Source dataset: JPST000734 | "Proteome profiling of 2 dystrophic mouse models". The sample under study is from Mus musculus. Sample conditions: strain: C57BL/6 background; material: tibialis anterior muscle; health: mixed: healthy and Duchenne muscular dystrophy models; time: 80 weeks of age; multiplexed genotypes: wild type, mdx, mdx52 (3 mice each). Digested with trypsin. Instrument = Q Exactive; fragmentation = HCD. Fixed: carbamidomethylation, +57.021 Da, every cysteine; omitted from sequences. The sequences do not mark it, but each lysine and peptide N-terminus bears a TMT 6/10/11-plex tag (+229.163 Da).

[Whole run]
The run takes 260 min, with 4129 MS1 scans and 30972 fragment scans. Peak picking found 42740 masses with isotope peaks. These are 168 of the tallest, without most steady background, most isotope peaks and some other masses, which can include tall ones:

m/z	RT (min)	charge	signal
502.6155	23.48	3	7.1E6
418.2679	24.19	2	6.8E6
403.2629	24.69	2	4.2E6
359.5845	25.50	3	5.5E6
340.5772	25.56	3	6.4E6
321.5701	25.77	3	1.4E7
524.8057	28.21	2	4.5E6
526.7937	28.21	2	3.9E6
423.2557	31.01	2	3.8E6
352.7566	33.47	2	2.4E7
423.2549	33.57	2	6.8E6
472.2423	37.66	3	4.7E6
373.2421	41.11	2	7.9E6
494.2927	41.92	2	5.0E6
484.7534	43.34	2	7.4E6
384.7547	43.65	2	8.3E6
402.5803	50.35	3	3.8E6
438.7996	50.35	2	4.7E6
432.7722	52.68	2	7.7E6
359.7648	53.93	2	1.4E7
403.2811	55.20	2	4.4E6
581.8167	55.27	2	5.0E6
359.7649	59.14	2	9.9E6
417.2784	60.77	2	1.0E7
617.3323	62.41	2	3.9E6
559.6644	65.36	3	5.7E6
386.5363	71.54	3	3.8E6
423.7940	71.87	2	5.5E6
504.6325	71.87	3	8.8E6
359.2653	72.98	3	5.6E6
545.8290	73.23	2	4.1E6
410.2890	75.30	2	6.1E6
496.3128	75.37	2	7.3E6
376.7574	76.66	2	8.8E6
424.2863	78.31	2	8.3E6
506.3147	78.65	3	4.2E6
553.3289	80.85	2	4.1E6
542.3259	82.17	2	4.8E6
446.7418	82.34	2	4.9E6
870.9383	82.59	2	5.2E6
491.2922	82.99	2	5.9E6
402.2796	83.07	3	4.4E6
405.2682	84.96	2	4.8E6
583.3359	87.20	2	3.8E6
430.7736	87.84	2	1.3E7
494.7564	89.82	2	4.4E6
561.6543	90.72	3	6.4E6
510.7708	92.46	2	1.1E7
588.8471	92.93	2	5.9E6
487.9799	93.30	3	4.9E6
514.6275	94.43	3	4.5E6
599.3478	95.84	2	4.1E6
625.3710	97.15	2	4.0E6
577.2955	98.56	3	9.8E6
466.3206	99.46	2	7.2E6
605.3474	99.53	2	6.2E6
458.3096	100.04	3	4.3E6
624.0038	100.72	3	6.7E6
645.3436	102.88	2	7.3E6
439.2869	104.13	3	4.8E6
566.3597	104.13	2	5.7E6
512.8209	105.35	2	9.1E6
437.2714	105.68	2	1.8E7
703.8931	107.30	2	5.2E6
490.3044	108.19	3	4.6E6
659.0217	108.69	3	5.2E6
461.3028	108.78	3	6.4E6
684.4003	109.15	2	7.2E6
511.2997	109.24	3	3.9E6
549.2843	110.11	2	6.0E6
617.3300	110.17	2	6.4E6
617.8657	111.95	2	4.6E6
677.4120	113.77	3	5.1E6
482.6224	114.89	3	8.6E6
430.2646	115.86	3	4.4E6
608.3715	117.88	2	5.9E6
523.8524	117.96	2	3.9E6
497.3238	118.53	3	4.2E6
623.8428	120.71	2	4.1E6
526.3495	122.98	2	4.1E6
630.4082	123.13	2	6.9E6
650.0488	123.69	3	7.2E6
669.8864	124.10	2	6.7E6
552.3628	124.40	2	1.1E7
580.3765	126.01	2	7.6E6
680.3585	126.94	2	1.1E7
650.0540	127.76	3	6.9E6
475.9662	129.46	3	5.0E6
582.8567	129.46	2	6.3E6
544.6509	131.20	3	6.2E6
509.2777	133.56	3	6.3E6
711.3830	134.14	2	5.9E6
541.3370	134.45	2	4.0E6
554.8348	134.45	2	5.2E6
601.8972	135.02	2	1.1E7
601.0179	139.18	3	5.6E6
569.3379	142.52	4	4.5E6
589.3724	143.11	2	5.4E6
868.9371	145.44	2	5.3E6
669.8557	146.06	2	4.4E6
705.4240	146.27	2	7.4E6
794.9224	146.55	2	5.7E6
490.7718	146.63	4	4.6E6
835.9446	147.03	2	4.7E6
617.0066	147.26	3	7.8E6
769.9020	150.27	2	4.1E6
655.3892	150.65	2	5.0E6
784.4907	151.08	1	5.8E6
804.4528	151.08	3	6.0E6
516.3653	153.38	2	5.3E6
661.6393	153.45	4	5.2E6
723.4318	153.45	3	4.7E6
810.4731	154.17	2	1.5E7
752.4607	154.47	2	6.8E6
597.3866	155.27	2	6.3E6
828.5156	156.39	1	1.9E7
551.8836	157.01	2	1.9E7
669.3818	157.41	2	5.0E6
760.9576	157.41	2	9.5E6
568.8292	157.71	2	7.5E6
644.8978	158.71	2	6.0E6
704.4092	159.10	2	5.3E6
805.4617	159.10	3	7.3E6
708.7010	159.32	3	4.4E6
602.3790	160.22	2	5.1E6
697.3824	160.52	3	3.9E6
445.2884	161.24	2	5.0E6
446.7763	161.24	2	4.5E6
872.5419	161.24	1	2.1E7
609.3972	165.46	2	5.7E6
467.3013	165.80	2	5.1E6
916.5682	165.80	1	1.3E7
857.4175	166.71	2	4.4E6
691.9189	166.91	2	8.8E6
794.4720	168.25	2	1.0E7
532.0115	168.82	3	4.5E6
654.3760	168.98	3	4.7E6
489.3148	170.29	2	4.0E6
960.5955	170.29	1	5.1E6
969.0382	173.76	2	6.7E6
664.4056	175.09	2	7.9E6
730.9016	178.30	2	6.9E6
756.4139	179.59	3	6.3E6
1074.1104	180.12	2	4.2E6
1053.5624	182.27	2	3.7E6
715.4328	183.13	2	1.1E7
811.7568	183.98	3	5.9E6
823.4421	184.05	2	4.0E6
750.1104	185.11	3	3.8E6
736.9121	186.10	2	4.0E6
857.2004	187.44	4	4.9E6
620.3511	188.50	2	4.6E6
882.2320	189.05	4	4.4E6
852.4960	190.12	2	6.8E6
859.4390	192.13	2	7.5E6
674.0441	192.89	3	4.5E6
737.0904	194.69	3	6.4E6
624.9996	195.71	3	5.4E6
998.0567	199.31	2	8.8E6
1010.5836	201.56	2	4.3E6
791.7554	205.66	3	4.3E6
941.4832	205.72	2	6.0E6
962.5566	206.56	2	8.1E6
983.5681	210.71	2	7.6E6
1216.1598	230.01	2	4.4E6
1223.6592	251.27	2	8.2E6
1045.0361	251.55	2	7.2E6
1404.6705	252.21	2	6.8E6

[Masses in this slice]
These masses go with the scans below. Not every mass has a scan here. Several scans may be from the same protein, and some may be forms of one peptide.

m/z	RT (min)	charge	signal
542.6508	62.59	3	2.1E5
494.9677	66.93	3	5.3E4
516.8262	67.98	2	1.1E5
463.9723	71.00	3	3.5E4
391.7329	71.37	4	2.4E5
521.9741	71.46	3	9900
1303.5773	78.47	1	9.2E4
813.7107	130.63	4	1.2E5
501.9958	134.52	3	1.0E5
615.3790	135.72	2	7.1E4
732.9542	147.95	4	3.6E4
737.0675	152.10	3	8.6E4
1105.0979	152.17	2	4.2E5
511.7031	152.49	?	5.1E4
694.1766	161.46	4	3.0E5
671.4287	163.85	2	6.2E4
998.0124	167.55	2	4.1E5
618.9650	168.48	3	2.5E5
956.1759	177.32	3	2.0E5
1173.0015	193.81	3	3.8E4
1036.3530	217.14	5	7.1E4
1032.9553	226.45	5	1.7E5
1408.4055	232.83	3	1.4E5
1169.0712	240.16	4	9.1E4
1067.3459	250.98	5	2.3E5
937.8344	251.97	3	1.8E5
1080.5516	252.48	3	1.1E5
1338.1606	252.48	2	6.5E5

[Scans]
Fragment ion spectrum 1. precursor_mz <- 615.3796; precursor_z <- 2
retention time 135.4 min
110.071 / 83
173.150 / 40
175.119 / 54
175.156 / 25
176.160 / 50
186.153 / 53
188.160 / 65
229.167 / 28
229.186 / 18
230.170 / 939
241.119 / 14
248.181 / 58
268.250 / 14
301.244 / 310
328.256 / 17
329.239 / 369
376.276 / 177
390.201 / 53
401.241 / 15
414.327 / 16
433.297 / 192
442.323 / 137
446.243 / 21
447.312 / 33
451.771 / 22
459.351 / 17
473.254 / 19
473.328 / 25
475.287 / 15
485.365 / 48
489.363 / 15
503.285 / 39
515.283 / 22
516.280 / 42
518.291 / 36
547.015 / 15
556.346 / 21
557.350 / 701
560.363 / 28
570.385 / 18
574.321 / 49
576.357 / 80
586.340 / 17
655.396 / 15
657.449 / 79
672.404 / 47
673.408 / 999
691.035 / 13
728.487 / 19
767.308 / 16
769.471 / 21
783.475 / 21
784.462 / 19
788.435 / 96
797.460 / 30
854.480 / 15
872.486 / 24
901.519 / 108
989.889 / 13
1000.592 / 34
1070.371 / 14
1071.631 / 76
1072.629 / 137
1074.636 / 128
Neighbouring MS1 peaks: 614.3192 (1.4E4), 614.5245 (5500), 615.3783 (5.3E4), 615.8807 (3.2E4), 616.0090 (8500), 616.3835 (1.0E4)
Sequence: VLDPE[Methyl]GK
Confidence in the match: 90%
From: Myosin regulatory light chain 11 (Myl11, P97457) (or a close relative)
Peak annotations:
y(1): 376.28
y(2): 433.30
y(3): 576.36
y(4): 673.41
y(5): 788.44
y(6): 901.52
b(1): 329.24
b(2): 442.32
b(3): 557.35
b(5): 797.46
b(6): 854.48
y(4)-H2O: 655.40
a(1): 301.24
a(2): 414.33
a(5): 769.47
internal PE[Methyl]: 241.12
whole tag: 230.17

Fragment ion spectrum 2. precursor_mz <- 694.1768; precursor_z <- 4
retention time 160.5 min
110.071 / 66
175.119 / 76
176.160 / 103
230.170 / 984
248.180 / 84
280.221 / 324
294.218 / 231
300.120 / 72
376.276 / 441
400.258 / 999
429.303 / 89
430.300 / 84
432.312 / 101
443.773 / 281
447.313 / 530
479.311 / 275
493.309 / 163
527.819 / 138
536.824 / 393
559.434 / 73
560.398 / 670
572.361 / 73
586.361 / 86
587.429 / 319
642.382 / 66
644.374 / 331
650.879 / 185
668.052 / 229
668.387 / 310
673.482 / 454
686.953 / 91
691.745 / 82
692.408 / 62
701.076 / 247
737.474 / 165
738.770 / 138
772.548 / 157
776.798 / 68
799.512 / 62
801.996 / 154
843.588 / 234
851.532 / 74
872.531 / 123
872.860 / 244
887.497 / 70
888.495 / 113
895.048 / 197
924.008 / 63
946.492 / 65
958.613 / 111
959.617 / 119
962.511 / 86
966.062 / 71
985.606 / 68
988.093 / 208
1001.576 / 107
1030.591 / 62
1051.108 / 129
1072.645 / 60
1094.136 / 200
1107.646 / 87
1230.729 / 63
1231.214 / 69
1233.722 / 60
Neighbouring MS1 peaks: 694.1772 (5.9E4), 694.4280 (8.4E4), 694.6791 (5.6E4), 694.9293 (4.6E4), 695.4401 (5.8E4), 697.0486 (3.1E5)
Sequence: KPDSVSVETGKDAVILAK
Confidence in the match: 99%
From: Myosin-binding protein C, fast-type (Mybpc2, Q5XKE0)
Peak annotations:
y(1): 376.28
y(2): 447.31
y(3): 560.40
y(4): 673.48
y(5): 772.55
y(6): 843.59
y(7): 958.61
y(9)++: 686.95
y(10)++: 737.47
y(11)++: 802.00
y(12)++: 851.53
y(13)++: 895.05
y(15)++: 988.09
y(17)++: 1094.14
b(1): 587.43
b(1)++: 294.22
b(3): 799.51
b(3)++: 400.26
b(4)++: 443.77
b(5): 985.61
b(5)++: 493.31
b(6): 1072.65
b(6)++: 536.82
b(7)++: 586.36
b(8)++: 650.88
b(12)++: 966.06
b(12)+++: 644.37
b(13)++: 1001.58
b(13)+++: 668.05
b(14)++: 1051.11
b(14)+++: 701.08
b(15)++: 1107.65
b(15)+++: 738.77
y(2)-H2O: 429.30
b(6)-H2O++: 527.82
a(1): 559.43
internal PDS: 300.12
whole tag: 230.17
b(13)+++ isotope: 668.39
y(7) isotope: 959.62

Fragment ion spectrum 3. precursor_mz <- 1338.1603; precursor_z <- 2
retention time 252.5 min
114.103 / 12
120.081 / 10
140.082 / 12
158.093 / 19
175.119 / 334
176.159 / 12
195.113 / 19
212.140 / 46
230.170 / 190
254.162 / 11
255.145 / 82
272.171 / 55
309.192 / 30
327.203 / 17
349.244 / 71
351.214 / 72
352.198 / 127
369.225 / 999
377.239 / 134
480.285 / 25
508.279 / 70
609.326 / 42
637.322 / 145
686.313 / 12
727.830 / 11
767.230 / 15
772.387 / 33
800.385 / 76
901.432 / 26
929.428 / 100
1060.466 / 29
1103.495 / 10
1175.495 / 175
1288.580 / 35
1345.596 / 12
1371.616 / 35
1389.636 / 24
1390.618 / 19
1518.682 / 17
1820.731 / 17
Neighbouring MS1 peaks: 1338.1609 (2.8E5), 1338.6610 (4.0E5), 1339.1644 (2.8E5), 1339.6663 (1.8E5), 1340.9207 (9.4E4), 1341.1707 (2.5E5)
Sequence: FMEYEMDLTFVGVVGMLDPPR
Confidence in the match: 99%
From: Sarcoplasmic/endoplasmic reticulum calcium ATPase 1 (Atp2a1, Q8R429)
Peak annotations:
y(1): 175.12
y(2): 272.17
y(3): 369.23
b(1): 377.24
b(2): 508.28
b(3): 637.32
b(4): 800.39
b(5): 929.43
b(6): 1060.47
b(7): 1175.50
b(8): 1288.58
b(9): 1389.64
y(1)-NH3: 158.09
y(2)-H2O: 254.16
y(2)-NH3: 255.15
y(3)-H2O: 351.21
y(3)-NH3: 352.20
b(9)-H2O: 1371.62
b(10)-H2O: 1518.68
a(1): 349.24
a(2): 480.29
a(3): 609.33
a(4): 772.39
a(5): 901.43
internal PP: 195.11
Imm-F: 120.08
whole tag: 230.17
b(9) isotope: 1390.62

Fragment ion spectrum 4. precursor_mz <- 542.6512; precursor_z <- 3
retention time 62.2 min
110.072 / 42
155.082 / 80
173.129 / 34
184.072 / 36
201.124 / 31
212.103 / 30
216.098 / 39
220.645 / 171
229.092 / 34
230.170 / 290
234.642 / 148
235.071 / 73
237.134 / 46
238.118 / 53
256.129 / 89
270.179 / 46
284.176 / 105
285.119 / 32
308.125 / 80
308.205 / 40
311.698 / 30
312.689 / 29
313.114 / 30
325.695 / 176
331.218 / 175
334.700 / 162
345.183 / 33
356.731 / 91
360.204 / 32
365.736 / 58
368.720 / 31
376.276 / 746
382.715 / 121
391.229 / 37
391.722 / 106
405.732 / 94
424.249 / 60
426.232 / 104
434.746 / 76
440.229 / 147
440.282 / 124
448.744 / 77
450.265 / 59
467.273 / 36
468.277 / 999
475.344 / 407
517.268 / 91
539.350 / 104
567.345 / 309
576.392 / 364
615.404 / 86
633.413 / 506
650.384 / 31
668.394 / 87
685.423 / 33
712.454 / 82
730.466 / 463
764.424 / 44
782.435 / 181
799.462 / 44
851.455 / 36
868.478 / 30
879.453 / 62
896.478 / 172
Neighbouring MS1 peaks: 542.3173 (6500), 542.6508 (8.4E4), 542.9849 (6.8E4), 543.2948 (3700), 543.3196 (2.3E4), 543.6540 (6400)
Sequence: THVTNNPGTVK
Confidence in the match: 99%
From: PDZ and LIM domain 5 (Pdlim5, Q9CRA2)
Peak annotations:
y(1): 376.28
y(2): 475.34
y(3): 576.39
y(4): 633.41
y(5): 730.47
y(5)++: 365.74
b(1): 331.22
b(2): 468.28
b(2)++: 234.64
b(3): 567.35
b(3)++: 284.18
b(4): 668.39
b(4)++: 334.70
b(5): 782.44
b(5)++: 391.72
b(6): 896.48
b(6)++: 448.74
y(4)-H2O: 615.40
y(4)-H2O++: 308.21
y(5)-H2O: 712.45
y(5)-H2O++: 356.73
b(2)-H2O: 450.27
b(4)-H2O: 650.38
b(4)-H2O++: 325.70
b(5)-H2O: 764.42
b(5)-H2O++: 382.72
b(6)-NH3: 879.45
b(6)-NH3++: 440.23
b(8)-NH3++: 517.27
a(2): 440.28
a(3): 539.35
a(6): 868.48
internal PG: 155.08
internal VT-CO: 173.13
internal VT: 201.12
internal NP: 212.10
internal TN: 216.10
internal NN: 229.09
internal HV: 237.13
internal PGT-H2O: 238.12
internal PGT: 256.13
Imm-H: 110.07
whole tag: 230.17

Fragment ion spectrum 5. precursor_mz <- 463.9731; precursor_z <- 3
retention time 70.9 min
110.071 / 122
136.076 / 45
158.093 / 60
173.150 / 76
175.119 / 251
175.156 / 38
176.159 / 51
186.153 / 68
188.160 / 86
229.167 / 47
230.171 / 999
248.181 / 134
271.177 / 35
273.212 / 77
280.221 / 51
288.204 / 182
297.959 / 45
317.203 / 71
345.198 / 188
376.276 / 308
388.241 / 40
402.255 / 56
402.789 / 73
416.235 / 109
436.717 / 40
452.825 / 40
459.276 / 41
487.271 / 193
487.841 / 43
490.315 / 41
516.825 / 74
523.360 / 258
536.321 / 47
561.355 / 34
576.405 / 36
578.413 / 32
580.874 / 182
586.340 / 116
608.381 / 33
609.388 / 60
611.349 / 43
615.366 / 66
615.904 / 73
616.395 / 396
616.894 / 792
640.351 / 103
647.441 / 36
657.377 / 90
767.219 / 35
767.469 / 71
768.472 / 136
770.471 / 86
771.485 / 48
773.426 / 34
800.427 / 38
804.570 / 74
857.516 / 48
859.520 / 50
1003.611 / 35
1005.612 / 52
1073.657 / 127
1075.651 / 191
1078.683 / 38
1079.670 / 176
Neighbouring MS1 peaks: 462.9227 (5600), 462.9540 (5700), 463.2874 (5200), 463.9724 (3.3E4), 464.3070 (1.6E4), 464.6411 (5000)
Sequence: DAAVAKK
Confidence in the match: 99%
From: Calsequestrin-1 (Casq1, O09165)
Peak annotations:
y(1): 376.28
y(3): 804.57
y(3)++: 402.79
y(5)++: 487.84
y(6)++: 523.36
b(1): 345.20
b(2): 416.24
b(3): 487.27
b(4): 586.34
b(5): 657.38
a(1): 317.20
a(2): 388.24
a(3): 459.28
whole tag: 230.17

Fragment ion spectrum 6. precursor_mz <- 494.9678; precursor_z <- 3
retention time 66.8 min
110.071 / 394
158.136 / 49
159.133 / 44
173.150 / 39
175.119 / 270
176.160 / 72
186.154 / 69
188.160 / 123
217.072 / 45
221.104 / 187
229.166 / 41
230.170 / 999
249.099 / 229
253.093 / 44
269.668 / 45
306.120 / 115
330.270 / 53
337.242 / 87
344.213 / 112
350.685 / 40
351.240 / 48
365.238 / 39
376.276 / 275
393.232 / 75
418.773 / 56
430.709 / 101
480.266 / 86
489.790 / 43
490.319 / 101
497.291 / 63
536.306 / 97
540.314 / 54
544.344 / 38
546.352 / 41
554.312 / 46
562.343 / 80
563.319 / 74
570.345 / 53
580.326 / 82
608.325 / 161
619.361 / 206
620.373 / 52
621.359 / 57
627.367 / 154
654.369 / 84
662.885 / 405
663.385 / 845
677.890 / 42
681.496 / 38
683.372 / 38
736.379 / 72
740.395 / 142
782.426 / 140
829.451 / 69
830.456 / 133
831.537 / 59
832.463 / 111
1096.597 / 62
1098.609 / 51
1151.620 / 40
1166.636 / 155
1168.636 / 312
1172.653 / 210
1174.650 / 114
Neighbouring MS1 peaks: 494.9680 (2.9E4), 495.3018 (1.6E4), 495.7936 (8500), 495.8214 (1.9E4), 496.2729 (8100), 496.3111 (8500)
Sequence: NKYGGEK
Confidence in the match: 90%
From: Myomesin 2 (Myom2, Q14BI5)
Peak annotations:
y(1): 376.28
y(3): 562.34
y(4): 619.36
y(5): 782.43
y(6)++: 570.35
b(1): 344.21
b(2)++: 351.24
b(5)++: 489.79
b(6)++: 554.31
whole tag: 230.17
y(4) isotope: 620.37

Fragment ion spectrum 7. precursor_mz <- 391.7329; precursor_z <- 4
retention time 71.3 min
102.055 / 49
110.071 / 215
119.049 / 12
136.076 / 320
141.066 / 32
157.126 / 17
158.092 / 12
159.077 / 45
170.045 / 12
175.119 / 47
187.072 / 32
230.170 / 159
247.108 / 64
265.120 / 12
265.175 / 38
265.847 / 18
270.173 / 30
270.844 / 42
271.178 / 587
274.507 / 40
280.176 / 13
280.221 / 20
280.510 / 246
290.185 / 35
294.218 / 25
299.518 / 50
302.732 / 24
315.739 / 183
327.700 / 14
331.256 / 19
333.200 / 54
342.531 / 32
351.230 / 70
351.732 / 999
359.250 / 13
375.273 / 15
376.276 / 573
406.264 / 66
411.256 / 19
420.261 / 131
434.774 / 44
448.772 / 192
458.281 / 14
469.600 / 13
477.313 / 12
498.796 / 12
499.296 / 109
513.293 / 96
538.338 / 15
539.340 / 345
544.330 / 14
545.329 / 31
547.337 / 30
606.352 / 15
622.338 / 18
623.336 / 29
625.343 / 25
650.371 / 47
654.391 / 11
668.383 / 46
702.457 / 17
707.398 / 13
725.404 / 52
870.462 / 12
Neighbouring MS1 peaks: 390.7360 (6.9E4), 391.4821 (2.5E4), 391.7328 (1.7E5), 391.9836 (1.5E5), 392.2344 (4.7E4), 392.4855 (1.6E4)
Sequence: KDHGEYK
Confidence in the match: 99%
From: Myomesin 2 (Myom2, Q14BI5)
Peak annotations:
y(1): 376.28
y(2): 539.34
y(2)++: 270.17
y(3): 668.38
y(4): 725.40
b(1)++: 294.22
b(2): 702.46
b(2)++: 351.73
b(3)++: 420.26
b(3)+++: 280.51
b(4)++: 448.77
b(4)+++: 299.52
b(5)++: 513.29
b(5)+++: 342.53
y(1)-NH3: 359.25
y(3)-H2O: 650.37
y(4)-H2O: 707.40
b(3)-H2O++: 411.26
internal GE-CO: 159.08
internal GE: 187.07
Imm-E: 102.06
Imm-H: 110.07
Imm-Y: 136.08
whole tag: 230.17

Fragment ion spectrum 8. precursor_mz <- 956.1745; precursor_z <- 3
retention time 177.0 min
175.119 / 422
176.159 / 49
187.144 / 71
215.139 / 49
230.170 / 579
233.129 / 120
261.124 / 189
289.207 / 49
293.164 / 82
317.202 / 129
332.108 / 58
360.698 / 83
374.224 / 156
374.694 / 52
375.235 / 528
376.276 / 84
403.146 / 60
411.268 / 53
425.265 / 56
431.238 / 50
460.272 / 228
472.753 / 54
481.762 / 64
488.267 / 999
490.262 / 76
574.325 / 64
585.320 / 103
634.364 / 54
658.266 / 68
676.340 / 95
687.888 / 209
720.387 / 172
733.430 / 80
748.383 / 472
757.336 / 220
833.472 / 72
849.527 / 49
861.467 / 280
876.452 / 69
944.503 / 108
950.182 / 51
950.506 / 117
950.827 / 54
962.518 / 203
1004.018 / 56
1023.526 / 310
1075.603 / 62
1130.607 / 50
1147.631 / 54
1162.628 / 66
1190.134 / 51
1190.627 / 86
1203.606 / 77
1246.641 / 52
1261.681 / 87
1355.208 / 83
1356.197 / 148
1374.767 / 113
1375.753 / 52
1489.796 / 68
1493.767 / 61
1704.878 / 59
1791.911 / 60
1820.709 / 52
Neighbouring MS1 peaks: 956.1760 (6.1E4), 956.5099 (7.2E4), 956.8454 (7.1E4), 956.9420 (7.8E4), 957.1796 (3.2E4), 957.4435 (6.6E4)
Sequence: SGNPYITLSSQDINNKWDTVR
Confidence in the match: 99%
From: Alpha-actinin-3 (Actn3, O88990)
Peak annotations:
y(1): 175.12
y(3): 375.24
y(4): 490.26
y(5): 676.34
y(7)++: 574.33
y(8): 1261.68
y(9): 1374.77
y(9)++: 687.89
y(10): 1489.80
y(12): 1704.88
y(13): 1791.91
y(18)++: 1190.13
b(1): 317.20
b(2): 374.22
b(3): 488.27
b(4): 585.32
b(5): 748.38
b(6): 861.47
b(7): 962.52
b(8): 1075.60
b(9): 1162.63
b(18)++: 1246.64
y(7)-NH3: 1130.61
b(7)-H2O: 944.50
a(1): 289.21
a(3): 460.27
a(5): 720.39
a(6): 833.47
p-NH3+++: 950.51
internal IT-CO: 187.14
internal IT: 215.14
internal PY-CO: 233.13
internal PY: 261.12
whole tag: 230.17
p-NH3+++ isotope: 950.83
y(18)++ isotope: 1190.63
y(9) isotope: 1375.75

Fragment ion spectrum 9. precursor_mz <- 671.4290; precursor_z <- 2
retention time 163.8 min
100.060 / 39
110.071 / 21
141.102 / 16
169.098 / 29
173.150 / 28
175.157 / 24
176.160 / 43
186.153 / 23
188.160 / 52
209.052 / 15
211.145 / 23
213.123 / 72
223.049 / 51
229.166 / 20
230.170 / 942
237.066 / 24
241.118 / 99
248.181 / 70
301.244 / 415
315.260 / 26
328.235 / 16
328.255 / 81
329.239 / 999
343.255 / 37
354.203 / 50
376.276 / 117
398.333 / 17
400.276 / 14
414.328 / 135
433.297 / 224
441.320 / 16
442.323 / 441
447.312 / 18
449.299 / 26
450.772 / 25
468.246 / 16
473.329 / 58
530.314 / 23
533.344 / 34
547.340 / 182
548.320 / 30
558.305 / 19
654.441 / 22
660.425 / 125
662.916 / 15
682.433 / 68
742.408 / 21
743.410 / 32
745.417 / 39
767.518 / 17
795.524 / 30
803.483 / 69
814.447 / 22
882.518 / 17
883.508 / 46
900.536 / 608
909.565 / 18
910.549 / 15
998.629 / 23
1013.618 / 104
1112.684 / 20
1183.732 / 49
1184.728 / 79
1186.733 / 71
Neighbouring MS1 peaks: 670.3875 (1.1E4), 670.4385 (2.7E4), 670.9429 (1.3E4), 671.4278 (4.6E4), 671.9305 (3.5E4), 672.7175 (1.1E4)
Sequence: VIPE[Methyl]LNGK
Confidence in the match: 90%
From: Glyceraldehyde-3-phosphate dehydrogenase (Gapdh, P16858)
Peak annotations:
y(1): 376.28
y(2): 433.30
y(3): 547.34
y(4): 660.43
y(5): 803.48
y(6): 900.54
y(6)++: 450.77
y(7): 1013.62
b(1): 329.24
b(2): 442.32
b(4): 682.43
b(5): 795.52
b(6): 909.57
y(3)-NH3: 530.31
y(6)-H2O: 882.52
y(6)-NH3: 883.51
a(1): 301.24
a(2): 414.33
a(4): 654.44
a(5): 767.52
p-NH3++: 662.92
internal IP: 211.15
internal PE[Methyl]-CO: 213.12
internal PE[Methyl]: 241.12
internal IPE[Methyl]: 354.20
internal PE[Methyl]LN: 468.25
whole tag: 230.17

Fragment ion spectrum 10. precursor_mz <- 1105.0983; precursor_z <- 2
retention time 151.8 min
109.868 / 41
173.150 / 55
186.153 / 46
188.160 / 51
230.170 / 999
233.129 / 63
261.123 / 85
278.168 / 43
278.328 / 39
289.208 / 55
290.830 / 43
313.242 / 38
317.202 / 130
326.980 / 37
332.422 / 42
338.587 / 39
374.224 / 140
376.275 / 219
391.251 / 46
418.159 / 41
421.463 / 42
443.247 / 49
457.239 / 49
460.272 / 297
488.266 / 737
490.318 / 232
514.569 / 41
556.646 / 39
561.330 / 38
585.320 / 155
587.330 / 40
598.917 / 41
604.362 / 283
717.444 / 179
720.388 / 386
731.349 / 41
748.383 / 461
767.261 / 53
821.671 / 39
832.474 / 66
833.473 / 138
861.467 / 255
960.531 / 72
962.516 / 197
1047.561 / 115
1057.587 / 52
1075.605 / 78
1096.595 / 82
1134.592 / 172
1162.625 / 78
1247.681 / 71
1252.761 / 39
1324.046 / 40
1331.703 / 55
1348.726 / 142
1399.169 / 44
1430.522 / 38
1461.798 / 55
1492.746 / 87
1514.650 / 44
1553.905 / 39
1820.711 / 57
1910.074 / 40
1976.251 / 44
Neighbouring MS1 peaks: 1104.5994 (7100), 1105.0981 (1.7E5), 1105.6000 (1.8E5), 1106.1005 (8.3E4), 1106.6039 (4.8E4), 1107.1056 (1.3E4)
Relative to scan 8, this peptide measures about 657.32 Da lighter. Shared peaks include scan 8's b(2), b(3), b(4), b(5), b(6), b(7), b(8) and b(9). Shifted by that mass: scan 8's y(8) to 604.36 (y(3) here), y(9) to 717.44 (y(4) here), y(10) to 832.47 (y(5) here), y(12) to 1047.56 (y(7) here), y(13) to 1134.59 (y(8) here).
Sequence: SGNPYITLSSQDINNK
Confidence in the match: 99%
From: Alpha-actinin-3 (Actn3, O88990)
Peak annotations:
y(1): 376.28
y(2): 490.32
y(3): 604.36
y(4): 717.44
y(5): 832.47
y(6): 960.53
y(7): 1047.56
y(8): 1134.59
y(9): 1247.68
y(10): 1348.73
y(11): 1461.80
b(1): 317.20
b(2): 374.22
b(3): 488.27
b(4): 585.32
b(5): 748.38
b(6): 861.47
b(7): 962.52
b(8): 1075.61
b(9): 1162.63
b(12): 1492.75
y(3)-NH3: 587.33
y(10)-NH3: 1331.70
b(5)-NH3: 731.35
b(8)-H2O: 1057.59
a(1): 289.21
a(3): 460.27
a(5): 720.39
a(6): 833.47
internal PY-CO: 233.13
internal PY: 261.12
internal SSQD: 418.16
whole tag: 230.17

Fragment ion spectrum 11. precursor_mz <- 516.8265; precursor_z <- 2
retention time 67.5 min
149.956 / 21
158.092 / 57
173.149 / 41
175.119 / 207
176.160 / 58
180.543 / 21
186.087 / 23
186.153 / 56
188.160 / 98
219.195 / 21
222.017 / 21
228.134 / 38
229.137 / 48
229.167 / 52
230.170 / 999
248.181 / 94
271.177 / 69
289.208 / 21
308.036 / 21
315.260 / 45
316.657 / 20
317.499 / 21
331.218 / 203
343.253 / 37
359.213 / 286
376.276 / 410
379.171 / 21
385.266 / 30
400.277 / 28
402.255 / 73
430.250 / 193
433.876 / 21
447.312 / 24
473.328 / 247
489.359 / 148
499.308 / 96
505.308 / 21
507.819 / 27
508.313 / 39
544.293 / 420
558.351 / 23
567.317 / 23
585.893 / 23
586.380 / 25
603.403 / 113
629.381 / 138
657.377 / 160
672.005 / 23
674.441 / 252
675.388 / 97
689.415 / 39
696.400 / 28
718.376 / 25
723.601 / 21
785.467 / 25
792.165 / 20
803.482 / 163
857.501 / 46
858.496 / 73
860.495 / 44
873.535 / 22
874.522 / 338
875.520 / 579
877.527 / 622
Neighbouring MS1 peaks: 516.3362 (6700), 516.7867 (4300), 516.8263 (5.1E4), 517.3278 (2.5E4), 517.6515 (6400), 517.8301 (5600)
Sequence: no confident match

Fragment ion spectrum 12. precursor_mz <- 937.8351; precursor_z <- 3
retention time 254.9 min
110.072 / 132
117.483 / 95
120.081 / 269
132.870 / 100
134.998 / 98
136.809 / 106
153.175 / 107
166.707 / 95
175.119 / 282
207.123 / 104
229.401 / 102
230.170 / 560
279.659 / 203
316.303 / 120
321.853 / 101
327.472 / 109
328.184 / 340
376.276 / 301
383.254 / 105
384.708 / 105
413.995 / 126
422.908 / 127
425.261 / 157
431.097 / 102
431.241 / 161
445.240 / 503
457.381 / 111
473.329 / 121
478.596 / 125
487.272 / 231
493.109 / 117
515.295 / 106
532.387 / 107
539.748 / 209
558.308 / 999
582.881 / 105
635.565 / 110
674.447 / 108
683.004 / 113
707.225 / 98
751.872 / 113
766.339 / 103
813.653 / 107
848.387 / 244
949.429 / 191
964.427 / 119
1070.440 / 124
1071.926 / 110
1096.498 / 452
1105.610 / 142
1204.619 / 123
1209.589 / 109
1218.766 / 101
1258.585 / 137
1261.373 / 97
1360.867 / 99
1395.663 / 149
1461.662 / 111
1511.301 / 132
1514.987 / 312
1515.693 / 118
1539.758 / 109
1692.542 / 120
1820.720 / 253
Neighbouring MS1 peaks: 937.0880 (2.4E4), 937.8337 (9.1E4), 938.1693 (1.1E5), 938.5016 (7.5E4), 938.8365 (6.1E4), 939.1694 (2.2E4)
Sequence: not identified

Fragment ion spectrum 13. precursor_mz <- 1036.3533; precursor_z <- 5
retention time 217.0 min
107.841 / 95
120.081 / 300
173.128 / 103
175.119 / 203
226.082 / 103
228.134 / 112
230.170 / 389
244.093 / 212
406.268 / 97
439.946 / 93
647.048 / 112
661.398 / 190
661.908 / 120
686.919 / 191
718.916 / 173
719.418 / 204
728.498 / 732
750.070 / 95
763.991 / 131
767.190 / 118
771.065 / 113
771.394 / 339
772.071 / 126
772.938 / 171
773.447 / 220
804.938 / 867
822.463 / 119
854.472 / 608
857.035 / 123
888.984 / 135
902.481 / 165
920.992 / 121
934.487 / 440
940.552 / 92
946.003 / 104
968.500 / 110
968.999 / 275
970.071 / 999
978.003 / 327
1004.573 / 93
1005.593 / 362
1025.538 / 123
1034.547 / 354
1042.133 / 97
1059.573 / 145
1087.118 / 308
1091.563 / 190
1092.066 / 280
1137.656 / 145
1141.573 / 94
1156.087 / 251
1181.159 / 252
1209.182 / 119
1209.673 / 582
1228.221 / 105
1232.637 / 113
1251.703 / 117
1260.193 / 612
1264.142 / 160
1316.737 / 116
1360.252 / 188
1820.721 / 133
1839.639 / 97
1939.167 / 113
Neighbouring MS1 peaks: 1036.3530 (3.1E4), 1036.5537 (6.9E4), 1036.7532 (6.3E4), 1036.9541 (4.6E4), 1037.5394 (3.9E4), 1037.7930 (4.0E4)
Sequence: M[Oxidation]FIIDKVDGDVCSLNEFSITGSTYAPEGEVLKNDKPVR isolated at M+1
Confidence in the match: 80%
Alternatives: M[Oxidation]FIIDKVDGDVCSLN[Deamidated]EFSITGSTYAPEGEVLKNDKPVR (5%)
From: Sarcoplasmic/endoplasmic reticulum calcium ATPase 1 (Atp2a1, Q8R429)
Peak annotations (best match):
y(1): 175.12
y(4): 728.50
y(9)++: 763.99
y(13)++: 970.07
y(13)+++: 647.05
y(14)++: 1005.59
y(15)++: 1087.12
y(17)++: 1181.16
y(18)++: 1209.67
y(19)++: 1260.19
y(20)++: 1316.74
y(21)++: 1360.25
b(7)++: 661.40
b(8)++: 718.92
b(10)++: 804.94
b(11)++: 854.47
b(12)++: 934.49
b(13)++: 978.00
b(14)++: 1034.55
b(15)++: 1091.56
b(16)++: 1156.09
b(13)-H2O++: 969.00
b(14)-H2O++: 1025.54
b(18)-H2O++: 1264.14
internal NE-H2O: 226.08
internal LN: 228.13
internal NE: 244.09
Imm-F: 120.08
whole tag: 230.17
b(7)++ isotope: 661.91
b(8)++ isotope: 719.42
b(15)++ isotope: 1092.07

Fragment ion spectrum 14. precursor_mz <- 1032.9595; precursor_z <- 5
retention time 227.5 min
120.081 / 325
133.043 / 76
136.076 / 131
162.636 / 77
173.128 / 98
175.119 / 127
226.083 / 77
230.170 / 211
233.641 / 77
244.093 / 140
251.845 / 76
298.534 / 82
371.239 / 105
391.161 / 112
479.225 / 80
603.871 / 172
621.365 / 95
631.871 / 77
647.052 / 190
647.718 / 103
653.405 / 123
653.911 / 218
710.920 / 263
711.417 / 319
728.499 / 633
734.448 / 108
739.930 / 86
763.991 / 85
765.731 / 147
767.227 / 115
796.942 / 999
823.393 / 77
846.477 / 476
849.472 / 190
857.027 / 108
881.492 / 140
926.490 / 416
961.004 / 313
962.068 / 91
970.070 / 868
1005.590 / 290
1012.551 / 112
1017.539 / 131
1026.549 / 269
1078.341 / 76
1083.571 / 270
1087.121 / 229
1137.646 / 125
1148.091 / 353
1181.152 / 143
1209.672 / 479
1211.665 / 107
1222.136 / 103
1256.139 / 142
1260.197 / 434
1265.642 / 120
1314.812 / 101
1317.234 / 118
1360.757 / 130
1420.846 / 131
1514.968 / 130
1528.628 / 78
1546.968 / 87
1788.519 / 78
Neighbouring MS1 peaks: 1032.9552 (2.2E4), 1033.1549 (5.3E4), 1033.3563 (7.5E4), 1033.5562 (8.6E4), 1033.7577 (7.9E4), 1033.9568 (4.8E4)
Sequence: MFIIDKVDGDVCSLNEFSITGSTYAPEGEVLKNDKPVR
Confidence in the match: 99%
From: Sarcoplasmic/endoplasmic reticulum calcium ATPase 1 (Atp2a1, Q8R429)
Peak annotations:
y(1): 175.12
y(3): 371.24
y(4): 728.50
y(9)++: 763.99
y(11)++: 857.03
y(13)++: 970.07
y(13)+++: 647.05
y(14)++: 1005.59
y(15)++: 1087.12
y(16)++: 1137.65
y(17)++: 1181.15
y(18)++: 1209.67
y(19)++: 1260.20
b(3): 621.37
b(4): 734.45
b(5): 849.47
b(6)++: 603.87
b(7)++: 653.41
b(8)++: 710.92
b(10)++: 796.94
b(11)++: 846.48
b(12)++: 926.49
b(14)++: 1026.55
b(15)++: 1083.57
b(16)++: 1148.09
b(13)-H2O++: 961.00
b(14)-H2O++: 1017.54
b(18)-H2O++: 1256.14
internal NE-H2O: 226.08
internal NE: 244.09
internal NEF: 391.16
Imm-F: 120.08
Imm-C(cam): 133.04
Imm-Y: 136.08
whole tag: 230.17
b(8)++ isotope: 711.42

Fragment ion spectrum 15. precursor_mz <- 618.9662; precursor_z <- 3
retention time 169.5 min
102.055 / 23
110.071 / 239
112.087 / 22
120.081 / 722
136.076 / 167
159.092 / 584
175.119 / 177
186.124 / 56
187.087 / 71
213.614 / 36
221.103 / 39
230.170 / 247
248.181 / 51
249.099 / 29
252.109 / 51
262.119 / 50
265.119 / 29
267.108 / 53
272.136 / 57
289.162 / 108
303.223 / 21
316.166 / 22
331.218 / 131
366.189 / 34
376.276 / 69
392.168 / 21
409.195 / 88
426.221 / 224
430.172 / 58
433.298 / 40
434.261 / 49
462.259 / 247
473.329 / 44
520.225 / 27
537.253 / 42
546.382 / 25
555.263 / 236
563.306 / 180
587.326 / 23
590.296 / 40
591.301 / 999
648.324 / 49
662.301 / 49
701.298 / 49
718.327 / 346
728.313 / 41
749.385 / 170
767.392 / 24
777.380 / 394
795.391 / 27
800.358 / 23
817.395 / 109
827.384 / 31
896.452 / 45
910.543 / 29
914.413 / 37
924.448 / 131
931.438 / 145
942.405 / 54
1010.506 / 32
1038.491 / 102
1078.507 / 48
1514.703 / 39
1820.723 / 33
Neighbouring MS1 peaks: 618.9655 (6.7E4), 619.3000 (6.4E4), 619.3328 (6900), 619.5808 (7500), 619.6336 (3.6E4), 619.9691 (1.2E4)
Sequence: TMEWFNVYEHNR
Confidence in the match: 99%
From: Myosin-binding protein C, fast-type (Mybpc2, Q5XKE0)
Peak annotations:
y(1): 175.12
y(2): 289.16
y(3): 426.22
y(3)++: 213.61
y(4): 555.26
y(5): 718.33
y(6): 817.40
y(7): 931.44
y(8): 1078.51
b(1): 331.22
b(2): 462.26
b(3): 591.30
b(4): 777.38
b(5): 924.45
b(6): 1038.49
y(2)-NH3: 272.14
y(4)-H2O: 537.25
y(5)-NH3: 701.30
y(7)-NH3: 914.41
a(1): 303.22
a(2): 434.26
a(3): 563.31
a(4): 749.39
a(5): 896.45
a(6): 1010.51
internal EH-H2O: 249.10
internal HN: 252.11
internal FN: 262.12
internal EH: 267.11
internal YEH: 430.17
Imm-E: 102.06
Imm-H: 110.07
Imm-R-NH3: 112.09
Imm-F: 120.08
Imm-Y: 136.08
Imm-W: 159.09
whole tag: 230.17

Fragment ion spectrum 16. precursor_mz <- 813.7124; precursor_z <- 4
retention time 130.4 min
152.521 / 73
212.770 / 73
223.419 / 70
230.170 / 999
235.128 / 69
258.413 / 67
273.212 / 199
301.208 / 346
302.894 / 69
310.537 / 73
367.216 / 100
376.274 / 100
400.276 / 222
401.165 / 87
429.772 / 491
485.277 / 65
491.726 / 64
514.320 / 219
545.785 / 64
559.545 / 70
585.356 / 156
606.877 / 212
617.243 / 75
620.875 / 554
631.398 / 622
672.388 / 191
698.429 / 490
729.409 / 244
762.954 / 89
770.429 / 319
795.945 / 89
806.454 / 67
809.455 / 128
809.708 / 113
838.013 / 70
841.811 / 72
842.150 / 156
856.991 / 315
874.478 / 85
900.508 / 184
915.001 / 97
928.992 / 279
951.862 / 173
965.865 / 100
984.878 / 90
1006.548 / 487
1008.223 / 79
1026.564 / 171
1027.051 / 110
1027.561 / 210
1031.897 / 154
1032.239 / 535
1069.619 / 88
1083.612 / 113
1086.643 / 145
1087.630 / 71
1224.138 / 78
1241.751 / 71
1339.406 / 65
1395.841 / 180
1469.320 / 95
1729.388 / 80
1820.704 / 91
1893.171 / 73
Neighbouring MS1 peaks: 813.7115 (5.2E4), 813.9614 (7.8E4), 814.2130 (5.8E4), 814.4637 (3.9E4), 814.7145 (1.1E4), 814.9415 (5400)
Sequence: AVNASGPGKPSDTSEPVLVEARPGTK
Confidence in the match: 99%
From: Myomesin 2 (Myom2, Q14BI5)
Peak annotations:
y(1): 376.27
y(4): 631.40
y(6)++: 429.77
y(8): 1086.64
y(11): 1395.84
y(11)++: 698.43
y(12)++: 762.95
y(14)++: 856.99
y(17)++: 1006.55
y(19)+++: 809.46
y(20)+++: 841.81
b(1): 301.21
b(2): 400.28
b(3): 514.32
b(4): 585.36
b(5): 672.39
b(6): 729.41
b(9)++: 620.88
b(12)++: 770.43
b(15)++: 928.99
b(17)++: 1027.05
b(22)+++: 874.48
y(8)-NH3: 1069.62
a(1): 273.21
internal PSDT: 401.17
internal PSDTSE: 617.24
whole tag: 230.17
y(20)+++ isotope: 842.15
b(17)++ isotope: 1027.56
y(8) isotope: 1087.63

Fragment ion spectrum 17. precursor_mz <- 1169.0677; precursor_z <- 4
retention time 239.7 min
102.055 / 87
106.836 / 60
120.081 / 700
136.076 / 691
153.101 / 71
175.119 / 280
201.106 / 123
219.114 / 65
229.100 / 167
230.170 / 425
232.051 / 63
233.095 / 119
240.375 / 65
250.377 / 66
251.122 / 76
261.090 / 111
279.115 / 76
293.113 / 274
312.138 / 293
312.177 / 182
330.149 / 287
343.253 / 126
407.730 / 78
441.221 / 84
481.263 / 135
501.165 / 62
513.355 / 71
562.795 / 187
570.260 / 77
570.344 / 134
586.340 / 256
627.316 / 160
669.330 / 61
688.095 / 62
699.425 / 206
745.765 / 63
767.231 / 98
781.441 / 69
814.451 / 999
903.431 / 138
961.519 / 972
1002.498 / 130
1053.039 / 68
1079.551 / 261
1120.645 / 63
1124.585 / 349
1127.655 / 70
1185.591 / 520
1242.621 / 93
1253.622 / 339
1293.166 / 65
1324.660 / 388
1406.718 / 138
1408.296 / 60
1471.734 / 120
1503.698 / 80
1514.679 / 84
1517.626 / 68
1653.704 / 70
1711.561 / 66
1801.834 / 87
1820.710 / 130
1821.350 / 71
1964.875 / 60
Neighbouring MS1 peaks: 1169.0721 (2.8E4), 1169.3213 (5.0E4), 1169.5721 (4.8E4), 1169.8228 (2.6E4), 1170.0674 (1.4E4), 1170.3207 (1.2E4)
Sequence: LNEIDFYEAFMEEPMTIPDKPNSEEEIVSFVEEHR isolated at M+1
Confidence in the match: 80%
From: Calsequestrin-1 (Casq1, O09165), if the peptide is right
Peak annotations:
y(1): 175.12
y(2): 312.18
y(3): 441.22
y(4): 570.26
y(5): 669.33
y(7): 903.43
y(8): 1002.50
y(16)++: 1079.55
y(18)++: 1185.59
y(22)++: 1406.72
b(1): 343.25
b(3): 586.34
b(4): 699.43
b(5): 814.45
b(6): 961.52
b(7): 1124.59
b(8): 1253.62
b(9): 1324.66
b(10): 1471.73
internal PM-CO: 201.11
internal AF: 219.11
internal PM: 229.10
internal MT: 233.10
internal FM-CO: 251.12
internal ME: 261.09
internal FM: 279.12
internal YE: 293.11
internal PMT-H2O: 312.14
internal PMT: 330.15
internal PDK: 570.34
internal PDKPN: 781.44
Imm-E: 102.06
Imm-F: 120.08
Imm-Y: 136.08
whole tag: 230.17

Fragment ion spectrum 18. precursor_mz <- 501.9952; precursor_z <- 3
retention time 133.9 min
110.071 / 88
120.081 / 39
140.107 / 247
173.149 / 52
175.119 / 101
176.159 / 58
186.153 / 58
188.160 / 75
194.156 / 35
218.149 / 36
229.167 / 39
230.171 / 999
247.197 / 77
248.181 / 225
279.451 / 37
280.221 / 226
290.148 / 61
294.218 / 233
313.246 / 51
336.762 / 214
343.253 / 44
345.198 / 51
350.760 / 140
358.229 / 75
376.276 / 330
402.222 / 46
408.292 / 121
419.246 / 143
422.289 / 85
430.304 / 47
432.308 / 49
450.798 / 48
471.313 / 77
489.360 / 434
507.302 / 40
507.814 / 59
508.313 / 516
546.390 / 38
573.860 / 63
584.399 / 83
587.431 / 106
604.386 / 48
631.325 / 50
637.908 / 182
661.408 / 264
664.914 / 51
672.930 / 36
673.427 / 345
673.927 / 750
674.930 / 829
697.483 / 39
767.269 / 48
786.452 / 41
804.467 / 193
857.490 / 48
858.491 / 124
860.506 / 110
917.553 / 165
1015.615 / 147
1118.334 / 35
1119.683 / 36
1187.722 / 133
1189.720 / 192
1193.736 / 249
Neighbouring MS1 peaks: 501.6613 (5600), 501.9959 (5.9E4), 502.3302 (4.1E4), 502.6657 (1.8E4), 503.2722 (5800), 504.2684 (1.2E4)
Sequence: IFAVGVGAALK
Confidence in the match: 80%
From: Collagen, type XXII, alpha 1 (Col22a1, E9Q7P1), if the peptide is right
Peak annotations:
y(1): 376.28
y(2): 489.36
b(1): 343.25
b(9): 1015.62
Imm-F: 120.08
whole tag: 230.17

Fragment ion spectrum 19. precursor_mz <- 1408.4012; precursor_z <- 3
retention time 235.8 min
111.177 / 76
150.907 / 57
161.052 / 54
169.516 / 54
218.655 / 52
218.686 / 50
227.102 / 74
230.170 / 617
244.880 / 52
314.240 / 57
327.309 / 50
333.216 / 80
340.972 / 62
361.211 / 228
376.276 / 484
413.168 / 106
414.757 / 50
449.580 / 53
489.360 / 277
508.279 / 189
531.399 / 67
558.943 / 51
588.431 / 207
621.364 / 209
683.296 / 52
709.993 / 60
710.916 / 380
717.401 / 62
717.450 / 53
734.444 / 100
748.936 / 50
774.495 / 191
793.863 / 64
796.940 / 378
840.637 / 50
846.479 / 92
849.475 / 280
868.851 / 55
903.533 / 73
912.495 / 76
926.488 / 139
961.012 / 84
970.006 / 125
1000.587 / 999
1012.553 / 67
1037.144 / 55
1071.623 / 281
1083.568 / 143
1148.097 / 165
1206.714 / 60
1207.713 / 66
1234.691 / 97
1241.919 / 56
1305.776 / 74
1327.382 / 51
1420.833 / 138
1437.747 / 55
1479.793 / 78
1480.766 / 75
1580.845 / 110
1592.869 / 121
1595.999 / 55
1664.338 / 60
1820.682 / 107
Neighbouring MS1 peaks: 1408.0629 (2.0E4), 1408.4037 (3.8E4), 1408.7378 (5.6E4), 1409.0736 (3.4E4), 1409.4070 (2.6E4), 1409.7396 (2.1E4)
Sequence: unassigned
Seems to contain ions of: MFIIDKVDGDVCSLNEFSITGSTYAPEGEVLK (3+), giving y(1) 376.28, y(2) 489.36, b(2) 508.28, y(3) 588.43, b(3) 621.36, b(4) 734.44, y(5) 774.50, b(5) 849.48, y(6) 903.53, y(7) 1000.59, y(8) 1071.62, y(9) 1234.69, b(8) 1420.83, y(12) 1479.79, y(13) 1580.85, b(10) 1592.87

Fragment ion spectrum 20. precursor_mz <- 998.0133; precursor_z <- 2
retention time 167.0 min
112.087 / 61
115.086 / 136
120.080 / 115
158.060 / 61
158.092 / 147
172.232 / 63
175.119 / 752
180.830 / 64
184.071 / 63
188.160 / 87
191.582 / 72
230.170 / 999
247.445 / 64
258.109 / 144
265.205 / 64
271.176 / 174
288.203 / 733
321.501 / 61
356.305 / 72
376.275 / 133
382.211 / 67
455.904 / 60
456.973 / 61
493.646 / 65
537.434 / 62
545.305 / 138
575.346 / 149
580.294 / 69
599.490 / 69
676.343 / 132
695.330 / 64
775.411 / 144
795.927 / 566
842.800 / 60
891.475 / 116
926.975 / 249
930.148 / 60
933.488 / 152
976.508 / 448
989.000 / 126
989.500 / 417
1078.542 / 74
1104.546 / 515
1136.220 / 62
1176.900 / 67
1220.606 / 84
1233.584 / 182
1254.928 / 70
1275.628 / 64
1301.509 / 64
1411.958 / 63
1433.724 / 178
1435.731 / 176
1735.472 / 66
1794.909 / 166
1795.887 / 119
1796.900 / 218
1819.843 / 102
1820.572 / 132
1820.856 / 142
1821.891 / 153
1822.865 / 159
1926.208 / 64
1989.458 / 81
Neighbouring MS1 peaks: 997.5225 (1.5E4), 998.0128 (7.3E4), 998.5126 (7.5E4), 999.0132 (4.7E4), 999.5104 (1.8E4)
Sequence: no peptide assigned

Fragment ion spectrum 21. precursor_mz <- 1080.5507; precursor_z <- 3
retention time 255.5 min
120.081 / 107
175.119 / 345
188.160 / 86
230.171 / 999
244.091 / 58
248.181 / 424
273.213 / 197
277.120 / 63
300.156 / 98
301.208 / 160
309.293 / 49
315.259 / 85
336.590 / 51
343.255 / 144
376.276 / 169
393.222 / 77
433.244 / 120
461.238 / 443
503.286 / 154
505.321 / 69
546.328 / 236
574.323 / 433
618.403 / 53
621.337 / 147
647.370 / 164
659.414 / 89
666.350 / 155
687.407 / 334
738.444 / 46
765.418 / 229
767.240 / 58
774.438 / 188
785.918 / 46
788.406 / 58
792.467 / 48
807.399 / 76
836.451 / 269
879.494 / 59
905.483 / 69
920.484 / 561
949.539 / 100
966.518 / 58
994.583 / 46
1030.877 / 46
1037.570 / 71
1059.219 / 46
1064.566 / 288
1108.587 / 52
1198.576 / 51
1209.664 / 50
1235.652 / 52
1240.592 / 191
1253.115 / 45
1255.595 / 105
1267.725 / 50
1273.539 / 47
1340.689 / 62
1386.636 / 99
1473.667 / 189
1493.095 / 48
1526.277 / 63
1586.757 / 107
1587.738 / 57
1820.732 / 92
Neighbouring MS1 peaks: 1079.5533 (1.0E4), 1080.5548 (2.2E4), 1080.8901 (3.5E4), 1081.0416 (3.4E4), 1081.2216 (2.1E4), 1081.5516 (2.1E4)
Sequence: unassigned

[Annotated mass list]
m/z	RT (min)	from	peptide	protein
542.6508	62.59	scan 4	THVTNNPGTVK	Pdlim5
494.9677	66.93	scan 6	NKYGGEK	Myom2
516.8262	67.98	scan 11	unassigned	-
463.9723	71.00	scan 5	DAAVAKK	Casq1
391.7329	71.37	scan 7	KDHGEYK	Myom2
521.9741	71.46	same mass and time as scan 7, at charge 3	KDHGEYK	Myom2
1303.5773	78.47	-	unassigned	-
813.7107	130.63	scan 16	AVNASGPGKPSDTSEPVLVEARPGTK	Myom2
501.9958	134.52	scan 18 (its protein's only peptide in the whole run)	IFAVGVGAALK (uncertain)	Col22a1, if the peptide is right (rests on one peptide)
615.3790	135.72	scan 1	VLDPE[Methyl]GK	Myl11 (or a close relative)
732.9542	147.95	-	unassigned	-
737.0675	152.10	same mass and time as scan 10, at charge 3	SGNPYITLSSQDINNK	Actn3
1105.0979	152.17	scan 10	SGNPYITLSSQDINNK	Actn3
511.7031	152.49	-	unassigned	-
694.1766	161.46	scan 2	KPDSVSVETGKDAVILAK	Mybpc2
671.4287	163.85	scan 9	VIPE[Methyl]LNGK	Gapdh
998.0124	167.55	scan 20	unassigned	-
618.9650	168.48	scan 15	TMEWFNVYEHNR	Mybpc2
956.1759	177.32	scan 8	SGNPYITLSSQDINNKWDTVR	Actn3
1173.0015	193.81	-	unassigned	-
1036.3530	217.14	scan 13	M[Oxidation]FIIDKVDGDVCSLNEFSITGSTYAPEGEVLKNDKPVR isolated at M+1 (modification uncertain)	Atp2a1
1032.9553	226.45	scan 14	MFIIDKVDGDVCSLNEFSITGSTYAPEGEVLKNDKPVR	Atp2a1
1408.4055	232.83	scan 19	unassigned	-
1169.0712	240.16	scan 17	LNEIDFYEAFMEEPMTIPDKPNSEEEIVSFVEEHR isolated at M+1 (uncertain)	Casq1, if the peptide is right
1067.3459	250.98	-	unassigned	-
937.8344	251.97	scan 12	unassigned	-
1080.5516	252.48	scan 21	unassigned	-
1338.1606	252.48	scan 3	FMEYEMDLTFVGVVGMLDPPR	Atp2a1

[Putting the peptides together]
- Scans 2 and 15: 2 peptides of Myosin-binding protein C, fast-type (Mybpc2, Q5XKE0). These scans cover residues 53-70 and 971-982 of its 1136 residues.
- Scans 3, 13 and 14: 2 peptides of Sarcoplasmic/endoplasmic reticulum calcium ATPase 1 (Atp2a1, Q8R429). These scans cover residues 366-403 and 584-604 of its 994 residues.
- Scans 6, 7 and 16: 3 peptides of Myomesin 2 (Myom2, Q14BI5). These scans cover residues 889-914, 1193-1199 and 1422-1428 of its 1463 residues.
- Scans 8 and 10: 2 peptides of Alpha-actinin-3 (Actn3, O88990). These scans cover residues 601-621 of its 900 residues.